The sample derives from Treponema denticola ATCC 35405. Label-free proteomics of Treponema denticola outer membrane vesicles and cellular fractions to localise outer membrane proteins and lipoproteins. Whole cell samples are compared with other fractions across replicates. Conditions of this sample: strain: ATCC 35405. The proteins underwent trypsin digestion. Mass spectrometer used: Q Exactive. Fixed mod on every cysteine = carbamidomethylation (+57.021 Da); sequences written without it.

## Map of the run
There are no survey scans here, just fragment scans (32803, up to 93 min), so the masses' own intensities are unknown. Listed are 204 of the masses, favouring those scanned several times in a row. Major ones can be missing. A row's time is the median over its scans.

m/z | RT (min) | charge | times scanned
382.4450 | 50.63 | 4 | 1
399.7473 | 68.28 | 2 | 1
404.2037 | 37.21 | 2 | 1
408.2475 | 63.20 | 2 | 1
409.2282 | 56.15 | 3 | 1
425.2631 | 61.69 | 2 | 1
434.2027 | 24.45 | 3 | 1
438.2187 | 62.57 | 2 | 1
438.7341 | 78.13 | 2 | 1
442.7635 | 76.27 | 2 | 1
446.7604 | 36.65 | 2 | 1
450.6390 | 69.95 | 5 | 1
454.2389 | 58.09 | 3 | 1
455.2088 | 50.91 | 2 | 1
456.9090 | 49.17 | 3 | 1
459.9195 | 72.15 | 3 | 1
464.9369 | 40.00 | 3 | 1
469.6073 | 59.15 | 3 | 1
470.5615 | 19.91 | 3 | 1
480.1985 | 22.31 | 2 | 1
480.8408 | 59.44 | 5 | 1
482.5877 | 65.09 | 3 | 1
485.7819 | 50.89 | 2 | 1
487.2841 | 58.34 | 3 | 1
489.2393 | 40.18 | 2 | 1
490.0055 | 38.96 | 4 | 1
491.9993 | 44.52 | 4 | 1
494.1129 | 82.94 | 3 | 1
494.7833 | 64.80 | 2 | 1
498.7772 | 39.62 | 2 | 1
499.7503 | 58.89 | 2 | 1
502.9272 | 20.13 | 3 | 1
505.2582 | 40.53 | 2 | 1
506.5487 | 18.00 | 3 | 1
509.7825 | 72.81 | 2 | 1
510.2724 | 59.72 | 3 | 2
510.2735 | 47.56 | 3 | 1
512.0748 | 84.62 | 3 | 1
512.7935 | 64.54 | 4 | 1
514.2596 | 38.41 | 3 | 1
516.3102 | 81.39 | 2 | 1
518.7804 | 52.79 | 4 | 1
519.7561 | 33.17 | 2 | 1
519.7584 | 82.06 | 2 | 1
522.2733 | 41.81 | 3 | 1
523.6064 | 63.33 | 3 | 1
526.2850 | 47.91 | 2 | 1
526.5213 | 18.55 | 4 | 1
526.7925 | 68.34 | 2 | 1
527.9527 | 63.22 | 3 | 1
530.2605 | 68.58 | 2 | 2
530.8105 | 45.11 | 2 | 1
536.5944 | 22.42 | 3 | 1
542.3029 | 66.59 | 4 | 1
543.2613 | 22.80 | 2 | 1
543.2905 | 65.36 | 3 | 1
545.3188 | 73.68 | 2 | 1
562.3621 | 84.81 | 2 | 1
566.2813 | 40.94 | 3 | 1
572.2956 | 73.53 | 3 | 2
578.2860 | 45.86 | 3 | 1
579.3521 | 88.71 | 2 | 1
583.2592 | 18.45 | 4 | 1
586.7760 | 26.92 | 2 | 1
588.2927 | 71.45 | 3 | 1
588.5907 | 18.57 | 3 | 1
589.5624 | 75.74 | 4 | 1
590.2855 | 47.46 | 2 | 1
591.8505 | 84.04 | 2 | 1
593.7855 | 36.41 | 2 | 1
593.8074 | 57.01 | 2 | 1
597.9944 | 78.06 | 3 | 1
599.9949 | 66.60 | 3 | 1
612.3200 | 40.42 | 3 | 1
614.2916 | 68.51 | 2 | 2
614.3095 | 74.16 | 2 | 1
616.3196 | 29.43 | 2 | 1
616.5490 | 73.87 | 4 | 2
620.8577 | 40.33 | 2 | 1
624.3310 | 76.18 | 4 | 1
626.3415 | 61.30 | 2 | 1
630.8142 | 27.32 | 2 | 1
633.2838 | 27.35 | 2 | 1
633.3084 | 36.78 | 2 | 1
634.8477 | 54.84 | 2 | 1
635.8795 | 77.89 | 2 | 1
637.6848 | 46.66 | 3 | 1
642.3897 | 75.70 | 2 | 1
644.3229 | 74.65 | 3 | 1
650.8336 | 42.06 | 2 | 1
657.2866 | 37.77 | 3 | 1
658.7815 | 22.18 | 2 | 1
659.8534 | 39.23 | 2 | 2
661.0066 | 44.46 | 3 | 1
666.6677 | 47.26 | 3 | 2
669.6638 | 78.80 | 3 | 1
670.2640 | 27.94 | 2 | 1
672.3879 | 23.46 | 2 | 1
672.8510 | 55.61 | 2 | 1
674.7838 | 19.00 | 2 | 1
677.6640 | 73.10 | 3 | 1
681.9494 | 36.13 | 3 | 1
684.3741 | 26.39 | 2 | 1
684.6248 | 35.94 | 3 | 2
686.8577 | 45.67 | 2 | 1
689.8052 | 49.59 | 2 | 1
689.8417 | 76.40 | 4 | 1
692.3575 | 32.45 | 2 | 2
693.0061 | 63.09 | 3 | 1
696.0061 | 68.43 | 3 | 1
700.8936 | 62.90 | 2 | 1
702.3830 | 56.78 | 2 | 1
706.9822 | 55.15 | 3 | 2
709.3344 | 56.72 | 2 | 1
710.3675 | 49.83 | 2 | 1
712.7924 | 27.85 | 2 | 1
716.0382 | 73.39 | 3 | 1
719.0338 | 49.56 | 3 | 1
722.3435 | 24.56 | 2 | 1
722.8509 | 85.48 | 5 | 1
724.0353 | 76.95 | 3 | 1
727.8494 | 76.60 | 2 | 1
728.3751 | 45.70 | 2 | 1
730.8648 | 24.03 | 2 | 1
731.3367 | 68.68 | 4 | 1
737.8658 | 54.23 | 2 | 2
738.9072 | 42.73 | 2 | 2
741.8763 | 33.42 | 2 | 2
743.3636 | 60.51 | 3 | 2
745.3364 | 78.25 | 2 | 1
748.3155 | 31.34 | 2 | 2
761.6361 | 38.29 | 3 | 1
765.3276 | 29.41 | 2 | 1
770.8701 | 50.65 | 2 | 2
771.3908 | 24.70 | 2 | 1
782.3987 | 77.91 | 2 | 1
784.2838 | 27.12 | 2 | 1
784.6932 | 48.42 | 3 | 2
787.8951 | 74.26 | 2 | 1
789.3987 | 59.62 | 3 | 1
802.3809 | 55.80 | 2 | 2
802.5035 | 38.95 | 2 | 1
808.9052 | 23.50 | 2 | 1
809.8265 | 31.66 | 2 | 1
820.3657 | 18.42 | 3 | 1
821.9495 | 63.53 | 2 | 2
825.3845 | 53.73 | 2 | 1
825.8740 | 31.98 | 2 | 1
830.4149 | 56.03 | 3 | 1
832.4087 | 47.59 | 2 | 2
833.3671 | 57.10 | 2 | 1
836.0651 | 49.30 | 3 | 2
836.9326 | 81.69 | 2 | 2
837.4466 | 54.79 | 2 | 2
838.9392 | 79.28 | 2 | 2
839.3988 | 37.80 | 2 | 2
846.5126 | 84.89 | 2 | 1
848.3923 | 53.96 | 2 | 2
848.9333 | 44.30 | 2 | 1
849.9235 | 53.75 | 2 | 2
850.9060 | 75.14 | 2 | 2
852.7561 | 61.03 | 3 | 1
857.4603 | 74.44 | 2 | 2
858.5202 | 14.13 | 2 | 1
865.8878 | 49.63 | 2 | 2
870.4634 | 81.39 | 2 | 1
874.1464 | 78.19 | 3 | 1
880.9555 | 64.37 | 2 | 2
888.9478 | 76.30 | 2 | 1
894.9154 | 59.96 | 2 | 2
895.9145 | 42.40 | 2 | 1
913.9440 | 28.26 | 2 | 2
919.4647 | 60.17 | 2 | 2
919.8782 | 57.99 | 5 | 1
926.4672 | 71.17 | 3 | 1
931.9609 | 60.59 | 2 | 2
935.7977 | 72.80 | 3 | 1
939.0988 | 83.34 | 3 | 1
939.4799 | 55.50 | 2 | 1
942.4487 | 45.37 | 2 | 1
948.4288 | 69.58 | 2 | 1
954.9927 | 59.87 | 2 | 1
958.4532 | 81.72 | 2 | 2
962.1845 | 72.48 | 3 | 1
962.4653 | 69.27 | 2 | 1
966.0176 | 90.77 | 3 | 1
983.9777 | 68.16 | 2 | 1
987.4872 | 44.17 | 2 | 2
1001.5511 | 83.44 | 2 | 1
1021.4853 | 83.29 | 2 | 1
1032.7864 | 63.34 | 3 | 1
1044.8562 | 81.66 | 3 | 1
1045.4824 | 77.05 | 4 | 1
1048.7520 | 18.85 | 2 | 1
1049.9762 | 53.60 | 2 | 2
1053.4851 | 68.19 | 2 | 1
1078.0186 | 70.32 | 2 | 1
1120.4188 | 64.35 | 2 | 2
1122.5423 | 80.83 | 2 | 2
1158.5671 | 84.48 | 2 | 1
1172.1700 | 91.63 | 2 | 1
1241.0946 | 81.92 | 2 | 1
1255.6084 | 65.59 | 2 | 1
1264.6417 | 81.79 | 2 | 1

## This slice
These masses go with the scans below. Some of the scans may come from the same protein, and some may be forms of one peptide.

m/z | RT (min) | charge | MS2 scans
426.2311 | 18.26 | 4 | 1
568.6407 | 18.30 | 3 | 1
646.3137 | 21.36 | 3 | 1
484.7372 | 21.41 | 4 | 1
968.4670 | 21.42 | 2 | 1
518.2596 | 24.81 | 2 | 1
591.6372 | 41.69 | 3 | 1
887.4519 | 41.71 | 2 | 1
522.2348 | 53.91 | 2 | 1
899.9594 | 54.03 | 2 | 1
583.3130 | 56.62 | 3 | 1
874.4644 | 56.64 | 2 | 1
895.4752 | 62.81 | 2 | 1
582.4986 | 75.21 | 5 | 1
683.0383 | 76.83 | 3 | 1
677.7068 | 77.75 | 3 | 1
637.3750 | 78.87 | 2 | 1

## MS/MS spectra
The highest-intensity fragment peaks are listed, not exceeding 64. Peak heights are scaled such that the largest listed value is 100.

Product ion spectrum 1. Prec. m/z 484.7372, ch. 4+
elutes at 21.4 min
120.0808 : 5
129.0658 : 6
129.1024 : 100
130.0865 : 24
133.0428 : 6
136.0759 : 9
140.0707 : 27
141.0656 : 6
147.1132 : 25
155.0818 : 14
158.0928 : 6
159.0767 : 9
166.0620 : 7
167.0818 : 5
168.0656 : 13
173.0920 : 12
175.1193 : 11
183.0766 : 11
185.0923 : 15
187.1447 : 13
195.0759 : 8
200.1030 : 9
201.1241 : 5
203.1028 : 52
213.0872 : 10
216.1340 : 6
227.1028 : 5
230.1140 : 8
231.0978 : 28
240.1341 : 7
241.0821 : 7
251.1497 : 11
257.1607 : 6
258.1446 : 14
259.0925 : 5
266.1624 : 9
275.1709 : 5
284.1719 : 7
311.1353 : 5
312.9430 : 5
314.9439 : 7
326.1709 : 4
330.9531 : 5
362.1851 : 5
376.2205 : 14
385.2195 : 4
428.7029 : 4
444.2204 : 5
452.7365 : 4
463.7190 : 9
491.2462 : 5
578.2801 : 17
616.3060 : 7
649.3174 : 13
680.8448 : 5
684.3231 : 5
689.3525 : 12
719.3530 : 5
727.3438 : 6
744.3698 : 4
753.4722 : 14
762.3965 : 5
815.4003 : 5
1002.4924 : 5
Top candidate: TEEAQTDRKDIASDTQK
Confidence in the match: 99%
Lower-ranked matches: -
Protein: Antigen, putative (TDE_2699, Q73J77)
Interpreted peaks:
- 147.1132: y1
- 275.1709: y2
- 376.2205: y3
- 491.2462: y4
- 578.2801: y5
- 649.3174: y6
- 762.3965: y7
- 689.3525: y12^2
- 231.0978: b2
- 129.1024: y1-18
- 130.0865: y1-17
- 257.1607: y2-18
- 258.1446: y2-17
- 680.8448: y12-17^2
- 744.3698: y13-18^2
- 213.0872: b2-18
- 203.1028: a2

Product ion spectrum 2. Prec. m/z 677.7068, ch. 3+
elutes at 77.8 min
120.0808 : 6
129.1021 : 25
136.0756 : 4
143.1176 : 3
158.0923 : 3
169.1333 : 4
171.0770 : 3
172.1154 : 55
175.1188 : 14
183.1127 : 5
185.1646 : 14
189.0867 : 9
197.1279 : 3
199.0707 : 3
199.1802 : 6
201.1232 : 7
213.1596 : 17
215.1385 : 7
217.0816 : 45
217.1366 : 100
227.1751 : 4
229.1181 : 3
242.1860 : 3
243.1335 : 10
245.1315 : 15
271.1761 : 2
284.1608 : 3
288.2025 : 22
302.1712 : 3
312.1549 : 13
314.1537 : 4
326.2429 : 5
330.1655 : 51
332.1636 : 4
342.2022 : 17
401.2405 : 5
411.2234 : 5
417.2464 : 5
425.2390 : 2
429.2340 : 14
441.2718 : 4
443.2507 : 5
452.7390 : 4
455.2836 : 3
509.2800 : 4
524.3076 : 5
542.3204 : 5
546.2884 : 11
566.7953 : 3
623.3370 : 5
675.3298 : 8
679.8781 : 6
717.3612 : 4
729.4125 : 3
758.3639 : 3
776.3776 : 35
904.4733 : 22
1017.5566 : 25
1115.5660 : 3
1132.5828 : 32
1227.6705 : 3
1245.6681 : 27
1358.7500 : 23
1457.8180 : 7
Top candidate: MLSELVLLDLKTEEELR
Confidence in the match: 99%
Lower-ranked matches: -
Protein: Antigen, putative (TDE_2699, Q73J77)
Interpreted peaks:
- 175.1188: y1
- 288.2025: y2
- 417.2464: y3
- 546.2884: y4
- 675.3298: y5
- 776.3776: y6
- 904.4733: y7
- 452.7390: y7^2
- 1017.5566: y8
- 509.2800: y8^2
- 1132.5828: y9
- 566.7953: y9^2
- 1245.6681: y10
- 623.3370: y10^2
- 1358.7500: y11
- 679.8781: y11^2
- 1457.8180: y12
- 729.4125: y12^2
- 245.1315: b2
- 332.1636: b3
- 158.0923: y1-17
- 271.1761: y2-17
- 758.3639: y6-18
- 1115.5660: y9-17
- 314.1537: b3-18
- 217.1366: a2
- 183.1127: int(LS-18)
- 185.1646: int(LV-28)
- 189.0867: int(SE-28)
- 199.0707: int(SE-18)
- 199.1802: int(LL-28)
- 201.1232: int(LS)
- 213.1596: int(LV)
- 215.1385: int(EL-28)
- 217.0816: int(SE)
- 227.1751: int(LL)
- 229.1181: int(LD)
- 242.1860: int(LK)
- 243.1335: int(EL)
- 312.1549: int(LSE-18)
- 326.2429: int(LVL)
- 330.1655: int(LSE)
- 342.2022: int(ELV)
- 429.2340: int(SELV)
- 441.2718: int(VLLD)
- 443.2507: int(LSEL)
- 455.2836: int(ELVL)

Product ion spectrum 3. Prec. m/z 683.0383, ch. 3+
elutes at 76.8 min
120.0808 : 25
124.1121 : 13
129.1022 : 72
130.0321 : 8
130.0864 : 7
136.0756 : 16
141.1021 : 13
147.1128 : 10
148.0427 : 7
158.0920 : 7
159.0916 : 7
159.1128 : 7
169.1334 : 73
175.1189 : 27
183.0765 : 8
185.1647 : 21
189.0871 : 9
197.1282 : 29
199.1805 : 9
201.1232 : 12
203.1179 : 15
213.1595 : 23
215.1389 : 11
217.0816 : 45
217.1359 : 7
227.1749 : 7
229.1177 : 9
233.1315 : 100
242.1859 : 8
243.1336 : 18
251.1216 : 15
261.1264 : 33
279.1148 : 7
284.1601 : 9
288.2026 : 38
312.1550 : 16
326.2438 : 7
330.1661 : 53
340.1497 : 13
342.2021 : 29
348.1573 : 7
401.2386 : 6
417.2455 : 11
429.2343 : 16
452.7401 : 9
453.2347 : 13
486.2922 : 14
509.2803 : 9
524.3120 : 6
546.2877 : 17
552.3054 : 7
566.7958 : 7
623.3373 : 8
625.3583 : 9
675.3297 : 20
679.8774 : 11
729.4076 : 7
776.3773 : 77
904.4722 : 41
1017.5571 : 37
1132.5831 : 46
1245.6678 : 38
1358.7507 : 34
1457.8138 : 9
Against scan 2, the neutral mass is about 15.99 Da heavier. Shared peaks include scan 2's y9, y9^2, y10, y10^2, y11, y11^2, y12 and y12^2. Moved by the same mass: scan 2's b2 to 261.1264, b3 to 348.1573.
Top candidate: M[Oxidation]LSELVLLDLKTEEELR
Confidence in the match: 99%
Lower-ranked matches: -
Protein: Antigen, putative (TDE_2699, Q73J77)
Interpreted peaks:
- 175.1189: y1
- 288.2026: y2
- 417.2455: y3
- 546.2877: y4
- 675.3297: y5
- 776.3773: y6
- 904.4722: y7
- 452.7401: y7^2
- 1017.5571: y8
- 509.2803: y8^2
- 1132.5831: y9
- 566.7958: y9^2
- 1245.6678: y10
- 623.3373: y10^2
- 1358.7507: y11
- 679.8774: y11^2
- 1457.8138: y12
- 729.4076: y12^2
- 261.1264: b2
- 348.1573: b3
- 158.0920: y1-17
- 197.1282: b2-64
- 284.1601: b3-64
- 625.3583: b6-64
- 233.1315: a2
- 185.1647: int(LV-28)
- 189.0871: int(SE-28)
- 199.1805: int(LL-28)
- 201.1232: int(LS)
- 213.1595: int(LV)
- 215.1389: int(EL-28)
- 217.0816: int(SE)
- 227.1749: int(LL)
- 229.1177: int(LD)
- 242.1859: int(LK)
- 243.1336: int(EL)
- 312.1550: int(LSE-18)
- 326.2438: int(LVL)
- 330.1661: int(LSE)
- 342.2021: int(ELV)
- 429.2343: int(SELV)

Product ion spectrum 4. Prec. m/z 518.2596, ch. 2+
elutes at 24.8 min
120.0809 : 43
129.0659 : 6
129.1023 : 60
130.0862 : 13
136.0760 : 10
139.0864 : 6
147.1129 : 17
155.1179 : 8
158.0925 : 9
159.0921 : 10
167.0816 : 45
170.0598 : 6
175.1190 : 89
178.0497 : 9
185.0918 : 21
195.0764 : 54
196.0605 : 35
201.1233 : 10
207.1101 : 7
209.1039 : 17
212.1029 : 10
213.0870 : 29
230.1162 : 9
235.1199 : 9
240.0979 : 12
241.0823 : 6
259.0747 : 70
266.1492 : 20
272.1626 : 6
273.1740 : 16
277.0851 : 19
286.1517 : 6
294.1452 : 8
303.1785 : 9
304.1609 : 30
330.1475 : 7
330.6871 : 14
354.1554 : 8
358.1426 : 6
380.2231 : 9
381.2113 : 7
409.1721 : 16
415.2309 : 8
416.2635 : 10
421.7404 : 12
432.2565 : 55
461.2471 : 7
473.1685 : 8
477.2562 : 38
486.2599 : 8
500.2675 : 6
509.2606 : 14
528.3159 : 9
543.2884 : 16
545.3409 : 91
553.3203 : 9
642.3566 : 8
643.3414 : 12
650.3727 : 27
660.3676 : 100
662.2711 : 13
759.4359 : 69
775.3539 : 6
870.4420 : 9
Top candidate: EM[Oxidation]VDLKER
Confidence in the match: 98%
Lower-ranked matches: -
Protein: Antigen, putative (TDE_2699, Q73J77)
Interpreted peaks:
- 175.1190: y1
- 304.1609: y2
- 432.2565: y3
- 545.3409: y4
- 273.1740: y4^2
- 660.3676: y5
- 330.6871: y5^2
- 759.4359: y6
- 380.2231: y6^2
- 277.0851: b2
- 158.0925: y1-17
- 286.1517: y2-18
- 415.2309: y3-17
- 528.3159: y4-17
- 642.3566: y5-18
- 643.3414: y5-17
- 213.0870: b2-64
- 259.0747: b2-18
- 358.1426: b3-18
- 473.1685: b4-18
- 486.2599: precursor-64^2
- 509.2606: precursor-18^2

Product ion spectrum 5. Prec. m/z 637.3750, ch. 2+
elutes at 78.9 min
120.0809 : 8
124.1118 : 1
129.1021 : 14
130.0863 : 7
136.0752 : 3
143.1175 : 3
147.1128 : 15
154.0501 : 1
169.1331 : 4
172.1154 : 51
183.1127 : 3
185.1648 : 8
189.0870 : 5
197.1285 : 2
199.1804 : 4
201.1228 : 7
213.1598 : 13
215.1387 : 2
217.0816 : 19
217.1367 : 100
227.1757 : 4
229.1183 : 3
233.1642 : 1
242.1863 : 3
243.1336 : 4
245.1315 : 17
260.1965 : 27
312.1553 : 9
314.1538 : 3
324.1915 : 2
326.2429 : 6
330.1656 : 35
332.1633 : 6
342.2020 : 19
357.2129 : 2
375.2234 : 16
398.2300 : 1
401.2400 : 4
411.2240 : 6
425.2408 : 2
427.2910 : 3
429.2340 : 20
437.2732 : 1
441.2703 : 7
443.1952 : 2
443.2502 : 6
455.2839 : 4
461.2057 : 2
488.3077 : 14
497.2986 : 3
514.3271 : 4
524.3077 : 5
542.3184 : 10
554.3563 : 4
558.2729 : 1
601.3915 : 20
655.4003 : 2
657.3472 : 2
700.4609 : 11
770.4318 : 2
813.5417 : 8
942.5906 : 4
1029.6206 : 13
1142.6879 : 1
Relative to scan 2, this peptide measures about 757.36 Da lighter. Recurring here: that scan's b2 and b3. Shifted by that mass: that scan's y7 to 147.1128 (y1 here), y8 to 260.1965 (y2 here), y9 to 375.2234 (y3 here), y10 to 488.3077 (y4 here), y11 to 601.3915 (y5 here).
Top candidate: MLSELVLLDLK
Confidence in the match: 99%
Lower-ranked matches: -
Protein: Antigen, putative (TDE_2699, Q73J77)
Interpreted peaks:
- 147.1128: y1
- 260.1965: y2
- 375.2234: y3
- 488.3077: y4
- 601.3915: y5
- 700.4609: y6
- 813.5417: y7
- 942.5906: y8
- 1029.6206: y9
- 245.1315: b2
- 332.1633: b3
- 461.2057: b4
- 129.1021: y1-18
- 130.0863: y1-17
- 242.1863: y2-18
- 357.2129: y3-18
- 314.1538: b3-18
- 443.1952: b4-18
- 217.1367: a2
- 183.1127: int(LS-18)
- 185.1648: int(LV-28)
- 189.0870: int(SE-28)
- 199.1804: int(LL-28)
- 201.1228: int(LS)
- 213.1598: int(LV)
- 215.1387: int(EL-28)
- 217.0816: int(SE)
- 227.1757: int(LL)
- 229.1183: int(LD)
- 243.1336: int(EL)
- 312.1553: int(LSE-18)
- 324.1915: int(ELV-18)
- 326.2429: int(LVL)
- 330.1656: int(LSE)
- 342.2020: int(ELV)
- 429.2340: int(SELV)
- 441.2703: int(VLLD)
- 443.2502: int(LSEL)
- 455.2839: int(ELVL)

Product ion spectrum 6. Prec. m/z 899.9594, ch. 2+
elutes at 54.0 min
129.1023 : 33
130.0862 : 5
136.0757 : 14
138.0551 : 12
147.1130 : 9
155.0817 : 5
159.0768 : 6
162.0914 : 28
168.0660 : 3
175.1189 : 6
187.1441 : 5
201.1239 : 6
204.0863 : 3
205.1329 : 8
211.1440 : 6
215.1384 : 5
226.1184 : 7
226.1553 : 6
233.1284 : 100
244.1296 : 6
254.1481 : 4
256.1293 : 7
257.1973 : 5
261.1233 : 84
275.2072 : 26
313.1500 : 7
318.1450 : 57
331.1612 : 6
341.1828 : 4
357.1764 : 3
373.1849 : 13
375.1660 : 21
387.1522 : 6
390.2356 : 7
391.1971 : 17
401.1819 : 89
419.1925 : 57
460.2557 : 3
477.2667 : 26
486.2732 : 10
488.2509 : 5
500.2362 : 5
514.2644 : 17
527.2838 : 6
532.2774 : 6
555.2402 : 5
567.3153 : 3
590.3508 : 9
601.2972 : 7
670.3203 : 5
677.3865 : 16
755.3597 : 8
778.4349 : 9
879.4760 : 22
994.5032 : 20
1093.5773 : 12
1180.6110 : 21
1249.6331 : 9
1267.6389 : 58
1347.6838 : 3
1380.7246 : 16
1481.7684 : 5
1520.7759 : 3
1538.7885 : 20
Top candidate: [Delta:H(2)C(2)]-YAGTISSVDTTSISDKK
Confidence in the match: 90%
Lower-ranked matches: -
Protein: Antigen, putative (TDE_2699, Q73J77)
Interpreted peaks:
- 147.1130: y1
- 275.2072: y2
- 390.2356: y3
- 477.2667: y4
- 590.3508: y5
- 677.3865: y6
- 778.4349: y7
- 879.4760: y8
- 994.5032: y9
- 1093.5773: y10
- 1180.6110: y11
- 1267.6389: y12
- 1380.7246: y13
- 1481.7684: y14
- 1538.7885: y15
- 261.1233: b2
- 318.1450: b3
- 419.1925: b4
- 532.2774: b5
- 129.1023: y1-18
- 130.0862: y1-17
- 257.1973: y2-18
- 1249.6331: y12-18
- 1520.7759: y15-18
- 401.1819: b4-18
- 514.2644: b5-18
- 601.2972: b6-18
- 162.0914: a1
- 233.1284: a2
- 391.1971: a4
- 159.0768: int(GT)
- 187.1441: int(TI-28)
- 201.1239: int(IS)
- 215.1384: int(TI)
- 244.1296: int(DK)
- 313.1500: int(SDK-18)
- 331.1612: int(SDK)
- 136.0757: immonium Y

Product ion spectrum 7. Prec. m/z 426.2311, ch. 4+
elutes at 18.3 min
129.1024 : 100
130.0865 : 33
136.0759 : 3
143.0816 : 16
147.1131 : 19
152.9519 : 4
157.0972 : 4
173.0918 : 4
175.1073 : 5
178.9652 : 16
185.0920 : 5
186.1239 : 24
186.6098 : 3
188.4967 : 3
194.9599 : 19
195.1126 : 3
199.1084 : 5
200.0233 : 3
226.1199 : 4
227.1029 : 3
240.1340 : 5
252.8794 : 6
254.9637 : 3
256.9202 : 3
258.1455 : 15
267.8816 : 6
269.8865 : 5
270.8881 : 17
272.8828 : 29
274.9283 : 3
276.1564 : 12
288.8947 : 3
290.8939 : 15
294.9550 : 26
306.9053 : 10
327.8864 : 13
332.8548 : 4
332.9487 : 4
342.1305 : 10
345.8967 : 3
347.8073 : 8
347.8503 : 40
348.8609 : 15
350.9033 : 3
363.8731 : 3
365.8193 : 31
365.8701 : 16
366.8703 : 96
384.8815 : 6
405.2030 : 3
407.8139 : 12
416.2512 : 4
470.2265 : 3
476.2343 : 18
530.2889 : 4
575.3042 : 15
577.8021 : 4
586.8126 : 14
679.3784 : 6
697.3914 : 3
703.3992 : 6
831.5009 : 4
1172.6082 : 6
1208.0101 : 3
Top candidate: AATTGKPEDKKVAEEK
Confidence in the match: 99%
Lower-ranked matches: -
Protein: Antigen, putative (TDE_2699, Q73J77)
Interpreted peaks:
- 147.1131: y1
- 276.1564: y2
- 405.2030: y3
- 476.2343: y4
- 575.3042: y5
- 703.3992: y6
- 831.5009: y7
- 416.2512: y7^2
- 1172.6082: y10
- 586.8126: y10^2
- 679.3784: y12^2
- 143.0816: b2
- 530.2889: b6
- 129.1024: y1-18
- 130.0865: y1-17
- 258.1455: y2-18
- 577.8021: y10-18^2
- 226.1199: b3-18
- 342.1305: int(PED)
- 470.2265: int(KPED)
- 697.3914: int(PEDKKV)

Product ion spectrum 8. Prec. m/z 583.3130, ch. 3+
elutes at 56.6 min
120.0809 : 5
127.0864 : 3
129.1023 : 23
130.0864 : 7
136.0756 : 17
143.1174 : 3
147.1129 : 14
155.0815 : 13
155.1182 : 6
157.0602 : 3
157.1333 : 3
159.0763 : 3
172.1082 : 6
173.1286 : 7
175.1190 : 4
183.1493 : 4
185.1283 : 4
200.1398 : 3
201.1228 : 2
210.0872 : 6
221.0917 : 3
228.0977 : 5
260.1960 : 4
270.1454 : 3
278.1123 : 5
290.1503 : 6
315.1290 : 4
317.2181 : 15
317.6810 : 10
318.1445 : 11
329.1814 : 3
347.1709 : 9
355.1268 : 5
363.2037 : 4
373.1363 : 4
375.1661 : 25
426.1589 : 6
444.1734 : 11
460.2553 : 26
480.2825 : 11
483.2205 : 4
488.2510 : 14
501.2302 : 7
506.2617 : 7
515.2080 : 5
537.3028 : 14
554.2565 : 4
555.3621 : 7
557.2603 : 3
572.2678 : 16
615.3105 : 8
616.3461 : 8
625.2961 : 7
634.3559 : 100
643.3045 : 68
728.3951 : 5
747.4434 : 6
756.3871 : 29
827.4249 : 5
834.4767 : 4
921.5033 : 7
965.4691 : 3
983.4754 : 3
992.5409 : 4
Top candidate: KAEGDAAIASSIPGYGLK
Confidence in the match: 99%
Lower-ranked matches: -
Protein: Antigen, putative (TDE_2699, Q73J77)
Interpreted peaks:
- 147.1129: y1
- 260.1960: y2
- 317.2181: y3
- 480.2825: y4
- 537.3028: y5
- 634.3559: y6
- 317.6810: y6^2
- 747.4434: y7
- 834.4767: y8
- 921.5033: y9
- 992.5409: y10
- 200.1398: b2
- 329.1814: b3
- 501.2302: b5
- 572.2678: b6
- 643.3045: b7
- 756.3871: b8
- 827.4249: b9
- 129.1023: y1-18
- 130.0864: y1-17
- 483.2205: b5-18
- 554.2565: b6-18
- 625.2961: b7-18
- 983.4754: b11-18
- 615.3105: a7
- 728.3951: a8
- 127.0864: int(PG-28)
- 155.0815: int(PG)
- 157.1333: int(AI-28)
- 159.0763: int(AS)
- 173.1286: int(SI-28)
- 185.1283: int(AI)
- 201.1228: int(SI)
- 221.0917: int(GY)
- 278.1123: int(GYG)
- 315.1290: int(GDAA)
- 318.1445: int(PGY)
- 373.1363: int(AEGD)
- 375.1661: int(PGYG)
- 488.2510: int(PGYGL)
- 136.0756: immonium Y

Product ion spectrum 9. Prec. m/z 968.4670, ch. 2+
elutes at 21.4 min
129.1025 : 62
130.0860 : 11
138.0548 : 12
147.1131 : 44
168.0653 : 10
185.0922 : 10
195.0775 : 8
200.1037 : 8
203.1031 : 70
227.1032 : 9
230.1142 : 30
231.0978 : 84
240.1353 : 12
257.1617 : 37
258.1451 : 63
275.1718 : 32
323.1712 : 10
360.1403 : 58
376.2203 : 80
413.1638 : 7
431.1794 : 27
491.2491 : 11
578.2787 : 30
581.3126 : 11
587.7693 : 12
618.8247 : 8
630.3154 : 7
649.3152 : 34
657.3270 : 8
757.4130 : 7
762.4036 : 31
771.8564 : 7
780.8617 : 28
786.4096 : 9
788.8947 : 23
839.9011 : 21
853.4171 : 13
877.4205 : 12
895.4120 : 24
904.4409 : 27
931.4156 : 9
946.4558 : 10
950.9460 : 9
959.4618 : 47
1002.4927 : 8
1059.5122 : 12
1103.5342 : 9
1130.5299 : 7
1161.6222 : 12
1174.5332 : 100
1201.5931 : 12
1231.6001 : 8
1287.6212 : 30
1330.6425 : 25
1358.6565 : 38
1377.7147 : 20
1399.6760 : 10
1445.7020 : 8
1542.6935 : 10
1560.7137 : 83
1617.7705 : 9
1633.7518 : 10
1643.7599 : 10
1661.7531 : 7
Same neutral mass as scan 1, in a different charge state and at about the same time. Recurring here: that scan's b2, y1, y2, y3, y4, y5, y6 and y7.
Top candidate: TEEAQTDRKDIASDTQK
Confidence in the match: 99%
Lower-ranked matches: -
Protein: Antigen, putative (TDE_2699, Q73J77)
Interpreted peaks:
- 147.1131: y1
- 275.1718: y2
- 376.2203: y3
- 491.2491: y4
- 578.2787: y5
- 649.3152: y6
- 762.4036: y7
- 877.4205: y8
- 1161.6222: y10
- 581.3126: y10^2
- 1377.7147: y12
- 788.8947: y14^2
- 853.4171: y15^2
- 231.0978: b2
- 360.1403: b3
- 431.1794: b4
- 931.4156: b8
- 1059.5122: b9
- 1174.5332: b10
- 587.7693: b10^2
- 1287.6212: b11
- 1358.6565: b12
- 1445.7020: b13
- 1560.7137: b14
- 780.8617: b14^2
- 1661.7531: b15
- 895.4120: b16^2
- 129.1025: y1-18
- 130.0860: y1-17
- 257.1617: y2-18
- 258.1451: y2-17
- 630.3154: y11-17^2
- 413.1638: b4-18
- 1542.6935: b14-18
- 771.8564: b14-18^2
- 1643.7599: b15-18
- 203.1031: a2
- 959.4618: precursor-18^2
- 200.1037: int(AQ)
- 230.1142: int(QT)

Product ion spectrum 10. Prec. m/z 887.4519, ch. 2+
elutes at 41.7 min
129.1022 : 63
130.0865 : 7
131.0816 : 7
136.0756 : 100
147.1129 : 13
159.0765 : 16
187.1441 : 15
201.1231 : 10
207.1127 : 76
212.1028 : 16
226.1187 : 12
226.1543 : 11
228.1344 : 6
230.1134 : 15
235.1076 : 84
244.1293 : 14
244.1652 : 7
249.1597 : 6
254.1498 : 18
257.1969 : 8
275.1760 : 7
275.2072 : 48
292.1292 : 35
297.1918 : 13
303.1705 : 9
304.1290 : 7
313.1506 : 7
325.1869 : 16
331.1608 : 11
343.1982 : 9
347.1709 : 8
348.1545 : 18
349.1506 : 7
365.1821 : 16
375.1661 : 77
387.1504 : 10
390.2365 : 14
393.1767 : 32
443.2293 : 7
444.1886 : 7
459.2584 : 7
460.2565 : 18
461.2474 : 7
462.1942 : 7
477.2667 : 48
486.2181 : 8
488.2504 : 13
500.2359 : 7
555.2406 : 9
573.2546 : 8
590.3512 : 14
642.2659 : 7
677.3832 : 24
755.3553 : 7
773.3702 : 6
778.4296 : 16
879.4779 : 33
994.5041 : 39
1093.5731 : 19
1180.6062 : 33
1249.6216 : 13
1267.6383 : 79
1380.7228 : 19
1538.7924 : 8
Top candidate: YAGTISSVDTTSISDKK with an M+1 precursor
Confidence in the match: 99%
Lower-ranked matches: -
Protein: Antigen, putative (TDE_2699, Q73J77)
Interpreted peaks:
- 147.1129: y1
- 275.2072: y2
- 390.2365: y3
- 477.2667: y4
- 590.3512: y5
- 677.3832: y6
- 778.4296: y7
- 879.4779: y8
- 994.5041: y9
- 1093.5731: y10
- 1180.6062: y11
- 1267.6383: y12
- 1380.7228: y13
- 1538.7924: y15
- 235.1076: b2
- 292.1292: b3
- 393.1767: b4
- 129.1022: y1-18
- 130.0865: y1-17
- 257.1969: y2-18
- 459.2584: y4-18
- 1249.6216: y12-18
- 375.1661: b4-18
- 488.2504: b5-18
- 207.1127: a2
- 365.1821: a4
- 131.0816: int(GT-28)
- 159.0765: int(GT)
- 201.1231: int(IS)
- 212.1028: int(AGT-18)
- 230.1134: int(AGT)
- 244.1293: int(DK)
- 313.1506: int(SDK-18)
- 331.1608: int(SDK)
- 343.1982: int(AGTI)
- 136.0756: immonium Y

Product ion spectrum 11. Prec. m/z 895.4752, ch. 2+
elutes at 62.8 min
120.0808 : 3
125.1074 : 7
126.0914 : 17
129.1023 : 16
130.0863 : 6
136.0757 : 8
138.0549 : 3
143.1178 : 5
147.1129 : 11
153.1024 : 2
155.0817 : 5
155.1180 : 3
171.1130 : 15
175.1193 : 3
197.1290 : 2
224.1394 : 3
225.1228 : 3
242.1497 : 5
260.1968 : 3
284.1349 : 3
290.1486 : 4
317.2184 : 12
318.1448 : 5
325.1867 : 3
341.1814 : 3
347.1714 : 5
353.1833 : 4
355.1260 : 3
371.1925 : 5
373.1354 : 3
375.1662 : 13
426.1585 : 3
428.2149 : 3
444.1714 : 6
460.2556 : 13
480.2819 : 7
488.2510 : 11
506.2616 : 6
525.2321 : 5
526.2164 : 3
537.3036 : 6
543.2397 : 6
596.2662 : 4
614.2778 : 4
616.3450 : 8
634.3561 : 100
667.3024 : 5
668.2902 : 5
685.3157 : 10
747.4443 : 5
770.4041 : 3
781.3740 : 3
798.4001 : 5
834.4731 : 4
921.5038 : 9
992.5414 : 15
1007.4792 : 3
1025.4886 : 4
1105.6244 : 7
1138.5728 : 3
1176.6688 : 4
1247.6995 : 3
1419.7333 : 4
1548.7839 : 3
Compared with scan 8, this peptide measures about 42.02 Da heavier. The peaks in common include scan 8's y3, y4, y5, y6, y7, y8, y9 and y10. Moved by the same mass: that scan's b3 to 371.1925, b5 to 543.2397, b6 to 614.2778, b7 to 685.3157, b8 to 798.4001.
Top candidate: [Acetyl]-KAEGDAAIASSIPGYGLK
Confidence in the match: 90%
Lower-ranked matches: -
Protein: Antigen, putative (TDE_2699, Q73J77)
Interpreted peaks:
- 147.1129: y1
- 260.1968: y2
- 317.2184: y3
- 480.2819: y4
- 537.3036: y5
- 634.3561: y6
- 747.4443: y7
- 834.4731: y8
- 921.5038: y9
- 992.5414: y10
- 1105.6244: y11
- 1176.6688: y12
- 1247.6995: y13
- 1548.7839: y16
- 171.1130: b1
- 242.1497: b2
- 371.1925: b3
- 428.2149: b4
- 543.2397: b5
- 614.2778: b6
- 685.3157: b7
- 798.4001: b8
- 129.1023: y1-18
- 130.0863: y1-17
- 224.1394: b2-18
- 225.1228: b2-17
- 353.1833: b3-18
- 525.2321: b5-18
- 526.2164: b5-17
- 596.2662: b6-18
- 667.3024: b7-18
- 668.2902: b7-17
- 781.3740: b8-17
- 1025.4886: b11-18
- 1138.5728: b12-18
- 143.1178: a1
- 770.4041: a8
- 155.0817: int(PG)
- 318.1448: int(PGY)
- 373.1354: int(AEGD)
- 375.1662: int(PGYG)
- 488.2510: int(PGYGL)
- 136.0757: immonium Y

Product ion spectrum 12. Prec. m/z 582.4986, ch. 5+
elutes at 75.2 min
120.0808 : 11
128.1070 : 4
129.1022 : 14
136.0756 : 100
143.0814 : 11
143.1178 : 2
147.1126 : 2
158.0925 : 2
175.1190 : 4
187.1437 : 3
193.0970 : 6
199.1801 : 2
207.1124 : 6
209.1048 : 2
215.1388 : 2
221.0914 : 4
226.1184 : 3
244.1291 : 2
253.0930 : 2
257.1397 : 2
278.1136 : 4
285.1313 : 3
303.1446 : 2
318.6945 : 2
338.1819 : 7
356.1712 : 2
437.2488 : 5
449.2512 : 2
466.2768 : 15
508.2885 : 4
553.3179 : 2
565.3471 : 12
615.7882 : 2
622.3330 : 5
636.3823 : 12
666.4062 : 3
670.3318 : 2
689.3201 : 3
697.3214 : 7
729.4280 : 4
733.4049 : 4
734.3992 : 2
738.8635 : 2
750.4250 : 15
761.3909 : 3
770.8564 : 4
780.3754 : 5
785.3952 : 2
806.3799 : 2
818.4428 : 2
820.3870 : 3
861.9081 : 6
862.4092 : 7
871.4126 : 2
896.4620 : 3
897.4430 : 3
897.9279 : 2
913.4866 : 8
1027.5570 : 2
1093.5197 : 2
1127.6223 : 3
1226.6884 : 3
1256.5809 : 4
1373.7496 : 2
Top candidate: AAYGYSDKDAATLAHFVTIYNAVYRK
Confidence in the match: 90%
Lower-ranked matches: -
Protein: Antigen, putative (TDE_2699, Q73J77)
Interpreted peaks:
- 147.1126: y1
- 466.2768: y3
- 565.3471: y4
- 636.3823: y5
- 318.6945: y5^2
- 750.4250: y6
- 913.4866: y7
- 1127.6223: y9
- 1226.6884: y10
- 1373.7496: y11
- 143.0814: b2
- 129.1022: y1-18
- 449.2512: y3-17
- 733.4049: y6-17
- 896.4620: y7-17
- 187.1437: int(TL-28)
- 193.0970: int(YG-28)
- 209.1048: int(AH)
- 215.1388: int(TL)
- 221.0914: int(YG)
- 244.1291: int(DK)
- 278.1136: int(YN)
- 356.1712: int(AHF)
- 120.0808: immonium F
- 136.0756: immonium Y

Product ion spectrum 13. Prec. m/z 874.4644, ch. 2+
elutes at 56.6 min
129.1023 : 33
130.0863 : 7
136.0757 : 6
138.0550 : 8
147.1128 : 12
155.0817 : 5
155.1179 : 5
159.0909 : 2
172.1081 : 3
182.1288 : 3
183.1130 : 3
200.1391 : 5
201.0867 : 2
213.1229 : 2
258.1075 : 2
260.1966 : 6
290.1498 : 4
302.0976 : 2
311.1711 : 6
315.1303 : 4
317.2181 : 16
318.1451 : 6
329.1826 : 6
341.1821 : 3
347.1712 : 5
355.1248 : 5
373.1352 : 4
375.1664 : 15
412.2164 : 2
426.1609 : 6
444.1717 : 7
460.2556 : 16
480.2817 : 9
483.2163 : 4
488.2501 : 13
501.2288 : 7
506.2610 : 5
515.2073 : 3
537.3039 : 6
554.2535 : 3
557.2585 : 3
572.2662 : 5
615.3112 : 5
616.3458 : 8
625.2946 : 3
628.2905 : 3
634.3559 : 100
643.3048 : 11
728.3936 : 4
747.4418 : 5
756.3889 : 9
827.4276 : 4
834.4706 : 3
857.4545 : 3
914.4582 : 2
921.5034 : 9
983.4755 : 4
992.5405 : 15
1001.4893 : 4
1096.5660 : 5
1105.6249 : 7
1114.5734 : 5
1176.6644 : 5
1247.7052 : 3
Same neutral mass as scan 8, at another charge and at about the same time. Recurring here: scan 8's y3, y4, y5, y6, y7, y8, y9 and y10.
Top candidate: KAEGDAAIASSIPGYGLK
Confidence in the match: 99%
Lower-ranked matches: -
Protein: Antigen, putative (TDE_2699, Q73J77)
Interpreted peaks:
- 147.1128: y1
- 260.1966: y2
- 317.2181: y3
- 480.2817: y4
- 537.3039: y5
- 634.3559: y6
- 747.4418: y7
- 834.4706: y8
- 921.5034: y9
- 992.5405: y10
- 1105.6249: y11
- 1176.6644: y12
- 1247.7052: y13
- 200.1391: b2
- 329.1826: b3
- 501.2288: b5
- 572.2662: b6
- 643.3048: b7
- 756.3889: b8
- 827.4276: b9
- 914.4582: b10
- 1001.4893: b11
- 1114.5734: b12
- 129.1023: y1-18
- 130.0863: y1-17
- 182.1288: b2-18
- 183.1130: b2-17
- 311.1711: b3-18
- 483.2163: b5-18
- 554.2535: b6-18
- 625.2946: b7-18
- 983.4755: b11-18
- 1096.5660: b12-18
- 615.3112: a7
- 728.3936: a8
- 155.0817: int(PG)
- 201.0867: int(AE)
- 258.1075: int(AEG)
- 302.0976: int(EGD)
- 315.1303: int(GDAA)
- 318.1451: int(PGY)
- 373.1352: int(AEGD)
- 375.1664: int(PGYG)
- 488.2501: int(PGYGL)
- 136.0757: immonium Y

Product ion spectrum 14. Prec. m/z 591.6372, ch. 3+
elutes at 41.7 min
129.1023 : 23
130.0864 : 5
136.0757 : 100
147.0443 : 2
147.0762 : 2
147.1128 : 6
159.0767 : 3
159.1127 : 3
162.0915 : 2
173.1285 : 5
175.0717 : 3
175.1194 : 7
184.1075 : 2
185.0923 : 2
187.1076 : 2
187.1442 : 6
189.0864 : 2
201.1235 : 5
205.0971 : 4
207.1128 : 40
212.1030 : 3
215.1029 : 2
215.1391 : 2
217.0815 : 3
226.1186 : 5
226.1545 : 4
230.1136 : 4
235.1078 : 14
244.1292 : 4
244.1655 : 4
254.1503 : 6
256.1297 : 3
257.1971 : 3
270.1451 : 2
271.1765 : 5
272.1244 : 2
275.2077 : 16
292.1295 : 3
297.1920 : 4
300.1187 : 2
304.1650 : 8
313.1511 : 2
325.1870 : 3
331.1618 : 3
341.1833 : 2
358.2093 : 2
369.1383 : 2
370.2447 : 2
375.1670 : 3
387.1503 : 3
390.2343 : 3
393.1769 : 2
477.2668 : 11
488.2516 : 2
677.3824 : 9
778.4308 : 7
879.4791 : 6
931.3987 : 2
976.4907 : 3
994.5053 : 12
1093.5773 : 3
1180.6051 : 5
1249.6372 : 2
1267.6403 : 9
Relative to scan 6, this peptide measures about 26.01 Da lighter. Shared peaks include scan 6's y4, y6, y7, y8, y9, y10, y11 and y12. Shifted by that mass: that scan's b2 to 235.1078, b3 to 292.1295, b4 to 393.1769.
Top candidate: YAGTISSVDTTSISDKK
Confidence in the match: 99%
Lower-ranked matches: -
Protein: Antigen, putative (TDE_2699, Q73J77)
Interpreted peaks:
- 147.1128: y1
- 275.2077: y2
- 390.2343: y3
- 477.2668: y4
- 677.3824: y6
- 778.4308: y7
- 879.4791: y8
- 994.5053: y9
- 1093.5773: y10
- 1180.6051: y11
- 1267.6403: y12
- 235.1078: b2
- 292.1295: b3
- 393.1769: b4
- 129.1023: y1-18
- 130.0864: y1-17
- 257.1971: y2-18
- 187.1076: y3-17^2
- 976.4907: y9-18
- 1249.6372: y12-18
- 375.1670: b4-18
- 488.2516: b5-18
- 207.1128: a2
- 147.0762: int(SS-28)
- 159.0767: int(GT)
- 173.1285: int(IS-28)
- 175.0717: int(SS)
- 187.1442: int(TI-28)
- 189.0864: int(TS)
- 201.1235: int(IS)
- 212.1030: int(AGT-18)
- 215.1029: int(VD)
- 215.1391: int(TI)
- 217.0815: int(DT)
- 230.1136: int(AGT)
- 244.1292: int(DK)
- 313.1511: int(SDK-18)
- 331.1618: int(SDK)
- 136.0757: immonium Y

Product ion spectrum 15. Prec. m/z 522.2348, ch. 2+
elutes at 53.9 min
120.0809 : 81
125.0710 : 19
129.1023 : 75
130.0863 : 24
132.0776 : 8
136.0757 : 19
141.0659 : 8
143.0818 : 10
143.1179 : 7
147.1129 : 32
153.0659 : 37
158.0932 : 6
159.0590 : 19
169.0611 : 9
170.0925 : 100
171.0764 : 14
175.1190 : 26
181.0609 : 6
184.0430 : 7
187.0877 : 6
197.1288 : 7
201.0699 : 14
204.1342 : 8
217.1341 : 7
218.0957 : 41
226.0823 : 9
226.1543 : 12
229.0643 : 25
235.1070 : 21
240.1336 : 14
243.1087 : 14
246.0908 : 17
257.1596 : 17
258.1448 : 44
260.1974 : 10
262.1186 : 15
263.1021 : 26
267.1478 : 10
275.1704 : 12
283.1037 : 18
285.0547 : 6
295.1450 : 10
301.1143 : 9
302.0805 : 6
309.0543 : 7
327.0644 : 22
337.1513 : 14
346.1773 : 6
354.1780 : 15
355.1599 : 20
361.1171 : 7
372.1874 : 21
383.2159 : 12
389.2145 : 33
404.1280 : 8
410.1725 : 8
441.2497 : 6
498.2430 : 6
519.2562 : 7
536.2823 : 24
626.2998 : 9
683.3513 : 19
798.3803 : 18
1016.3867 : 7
Top candidate: NMDFFNQK
Confidence in the match: 99%
Lower-ranked matches: -
Protein: Antigen, putative (TDE_2699, Q73J77)
Interpreted peaks:
- 147.1129: y1
- 275.1704: y2
- 389.2145: y3
- 536.2823: y4
- 683.3513: y5
- 798.3803: y6
- 246.0908: b2
- 361.1171: b3
- 129.1023: y1-18
- 130.0863: y1-17
- 257.1596: y2-18
- 258.1448: y2-17
- 372.1874: y3-17
- 519.2562: y4-17
- 229.0643: b2-17
- 218.0957: a2
- 410.1725: int(DFF)
- 120.0809: immonium F

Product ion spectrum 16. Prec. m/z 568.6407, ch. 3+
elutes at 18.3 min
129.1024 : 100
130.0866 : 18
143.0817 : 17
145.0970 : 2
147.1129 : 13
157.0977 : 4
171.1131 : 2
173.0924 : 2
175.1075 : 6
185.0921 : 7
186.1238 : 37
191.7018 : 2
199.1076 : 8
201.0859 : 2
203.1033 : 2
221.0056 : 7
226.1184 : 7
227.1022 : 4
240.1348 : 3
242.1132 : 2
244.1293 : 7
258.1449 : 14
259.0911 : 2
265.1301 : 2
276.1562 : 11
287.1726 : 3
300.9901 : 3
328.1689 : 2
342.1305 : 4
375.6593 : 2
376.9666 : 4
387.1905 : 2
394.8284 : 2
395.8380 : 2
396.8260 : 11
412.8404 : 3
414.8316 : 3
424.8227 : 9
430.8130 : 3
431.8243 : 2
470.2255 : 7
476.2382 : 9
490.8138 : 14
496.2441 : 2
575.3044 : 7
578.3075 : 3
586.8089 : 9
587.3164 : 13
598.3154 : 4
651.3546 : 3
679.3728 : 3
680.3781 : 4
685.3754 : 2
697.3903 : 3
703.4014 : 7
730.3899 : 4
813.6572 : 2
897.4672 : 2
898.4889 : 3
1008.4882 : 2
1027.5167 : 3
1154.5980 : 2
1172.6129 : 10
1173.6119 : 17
Top candidate: AATTGKPEDKKVAEEK with an M+2 precursor
Confidence in the match: 99%
Lower-ranked matches: -
Protein: Antigen, putative (TDE_2699, Q73J77)
Interpreted peaks:
- 147.1129: y1
- 276.1562: y2
- 203.1033: y3^2
- 476.2382: y4
- 575.3044: y5
- 703.4014: y6
- 1172.6129: y10
- 586.8089: y10^2
- 679.3728: y12^2
- 143.0817: b2
- 244.1293: b3
- 129.1024: y1-18
- 130.0866: y1-17
- 258.1449: y2-18
- 387.1905: y3-18
- 1154.5980: y10-18
- 226.1184: b3-18
- 287.1726: int(TGK)
- 342.1305: int(PED)
- 470.2255: int(KPED)
- 697.3903: int(PEDKKV)
- 1173.6119: y10+i

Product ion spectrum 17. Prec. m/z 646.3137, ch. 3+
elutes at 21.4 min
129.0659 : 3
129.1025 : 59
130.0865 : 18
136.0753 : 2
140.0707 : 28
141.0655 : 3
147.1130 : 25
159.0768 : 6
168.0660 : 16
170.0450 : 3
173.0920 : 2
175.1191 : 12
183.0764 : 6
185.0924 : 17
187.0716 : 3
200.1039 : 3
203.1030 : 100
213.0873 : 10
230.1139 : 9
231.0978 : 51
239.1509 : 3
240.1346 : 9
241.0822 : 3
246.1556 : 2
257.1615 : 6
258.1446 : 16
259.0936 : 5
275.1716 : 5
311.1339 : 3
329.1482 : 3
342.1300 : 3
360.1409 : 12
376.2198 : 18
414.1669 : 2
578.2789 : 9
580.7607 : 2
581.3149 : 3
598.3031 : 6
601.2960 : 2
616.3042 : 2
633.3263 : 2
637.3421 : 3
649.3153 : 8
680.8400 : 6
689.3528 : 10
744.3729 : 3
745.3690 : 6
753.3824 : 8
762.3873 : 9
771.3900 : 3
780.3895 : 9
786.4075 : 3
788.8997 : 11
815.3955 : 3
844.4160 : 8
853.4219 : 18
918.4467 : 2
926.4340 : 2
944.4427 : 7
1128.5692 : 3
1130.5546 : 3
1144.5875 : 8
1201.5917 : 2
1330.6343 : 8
Top candidate: TEEAQTDRKDIASDTQK with an M+1 precursor
Confidence in the match: 99%
Lower-ranked matches: -
Protein: Antigen, putative (TDE_2699, Q73J77)
Interpreted peaks:
- 147.1130: y1
- 275.1716: y2
- 376.2198: y3
- 578.2789: y5
- 649.3153: y6
- 581.3149: y10^2
- 689.3528: y12^2
- 753.3824: y13^2
- 788.8997: y14^2
- 853.4219: y15^2
- 231.0978: b2
- 360.1409: b3
- 129.1025: y1-18
- 130.0865: y1-17
- 257.1615: y2-18
- 258.1446: y2-17
- 745.3690: y7-17
- 1144.5875: y10-17
- 680.8400: y12-17^2
- 744.3729: y13-18^2
- 780.3895: y14-17^2
- 844.4160: y15-18^2
- 213.0873: b2-18
- 342.1300: b3-18
- 203.1030: a2
- 141.0655: int(AS-18)
- 159.0768: int(AS)
- 200.1039: int(AQ)
- 230.1139: int(QT)
- 241.0822: int(EE-18)
- 259.0936: int(EE)
- 311.1339: int(EAQ-18)
- 329.1482: int(EAQ)

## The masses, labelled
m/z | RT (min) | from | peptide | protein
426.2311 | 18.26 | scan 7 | AATTGKPEDKKVAEEK | Antigen, putative (Q73J77)
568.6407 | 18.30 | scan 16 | AATTGKPEDKKVAEEK with an M+2 precursor | Antigen, putative (Q73J77)
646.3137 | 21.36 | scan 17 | TEEAQTDRKDIASDTQK with an M+1 precursor | Antigen, putative (Q73J77)
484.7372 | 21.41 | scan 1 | TEEAQTDRKDIASDTQK | Antigen, putative (Q73J77)
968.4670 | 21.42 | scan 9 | TEEAQTDRKDIASDTQK | Antigen, putative (Q73J77)
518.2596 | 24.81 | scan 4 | EM[Oxidation]VDLKER | Antigen, putative (Q73J77)
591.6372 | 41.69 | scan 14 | YAGTISSVDTTSISDKK | Antigen, putative (Q73J77)
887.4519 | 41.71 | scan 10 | YAGTISSVDTTSISDKK with an M+1 precursor | Antigen, putative (Q73J77)
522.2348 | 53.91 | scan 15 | NMDFFNQK | Antigen, putative (Q73J77)
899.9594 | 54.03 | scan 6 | [Delta:H(2)C(2)]-YAGTISSVDTTSISDKK | Antigen, putative (Q73J77)
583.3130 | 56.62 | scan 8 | KAEGDAAIASSIPGYGLK | Antigen, putative (Q73J77)
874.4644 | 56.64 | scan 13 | KAEGDAAIASSIPGYGLK | Antigen, putative (Q73J77)
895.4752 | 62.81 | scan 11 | [Acetyl]-KAEGDAAIASSIPGYGLK | Antigen, putative (Q73J77)
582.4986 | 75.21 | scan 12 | AAYGYSDKDAATLAHFVTIYNAVYRK | Antigen, putative (Q73J77)
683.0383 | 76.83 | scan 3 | M[Oxidation]LSELVLLDLKTEEELR | Antigen, putative (Q73J77)
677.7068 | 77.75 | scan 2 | MLSELVLLDLKTEEELR | Antigen, putative (Q73J77)
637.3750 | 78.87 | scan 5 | MLSELVLLDLK | Antigen, putative (Q73J77)

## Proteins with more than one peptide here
- Scans 1, 2, 3, 4, 5, 6, 7, 8, 9, 10, 11, 12, 13, 14, 15, 16 and 17: 9 peptides of Antigen, putative (TDE_2699, Q73J77). These scans cover residues 119-152, 190-206, 224-231, 289-304, 354-370, 380-397 and 404-420 of its 555 residues.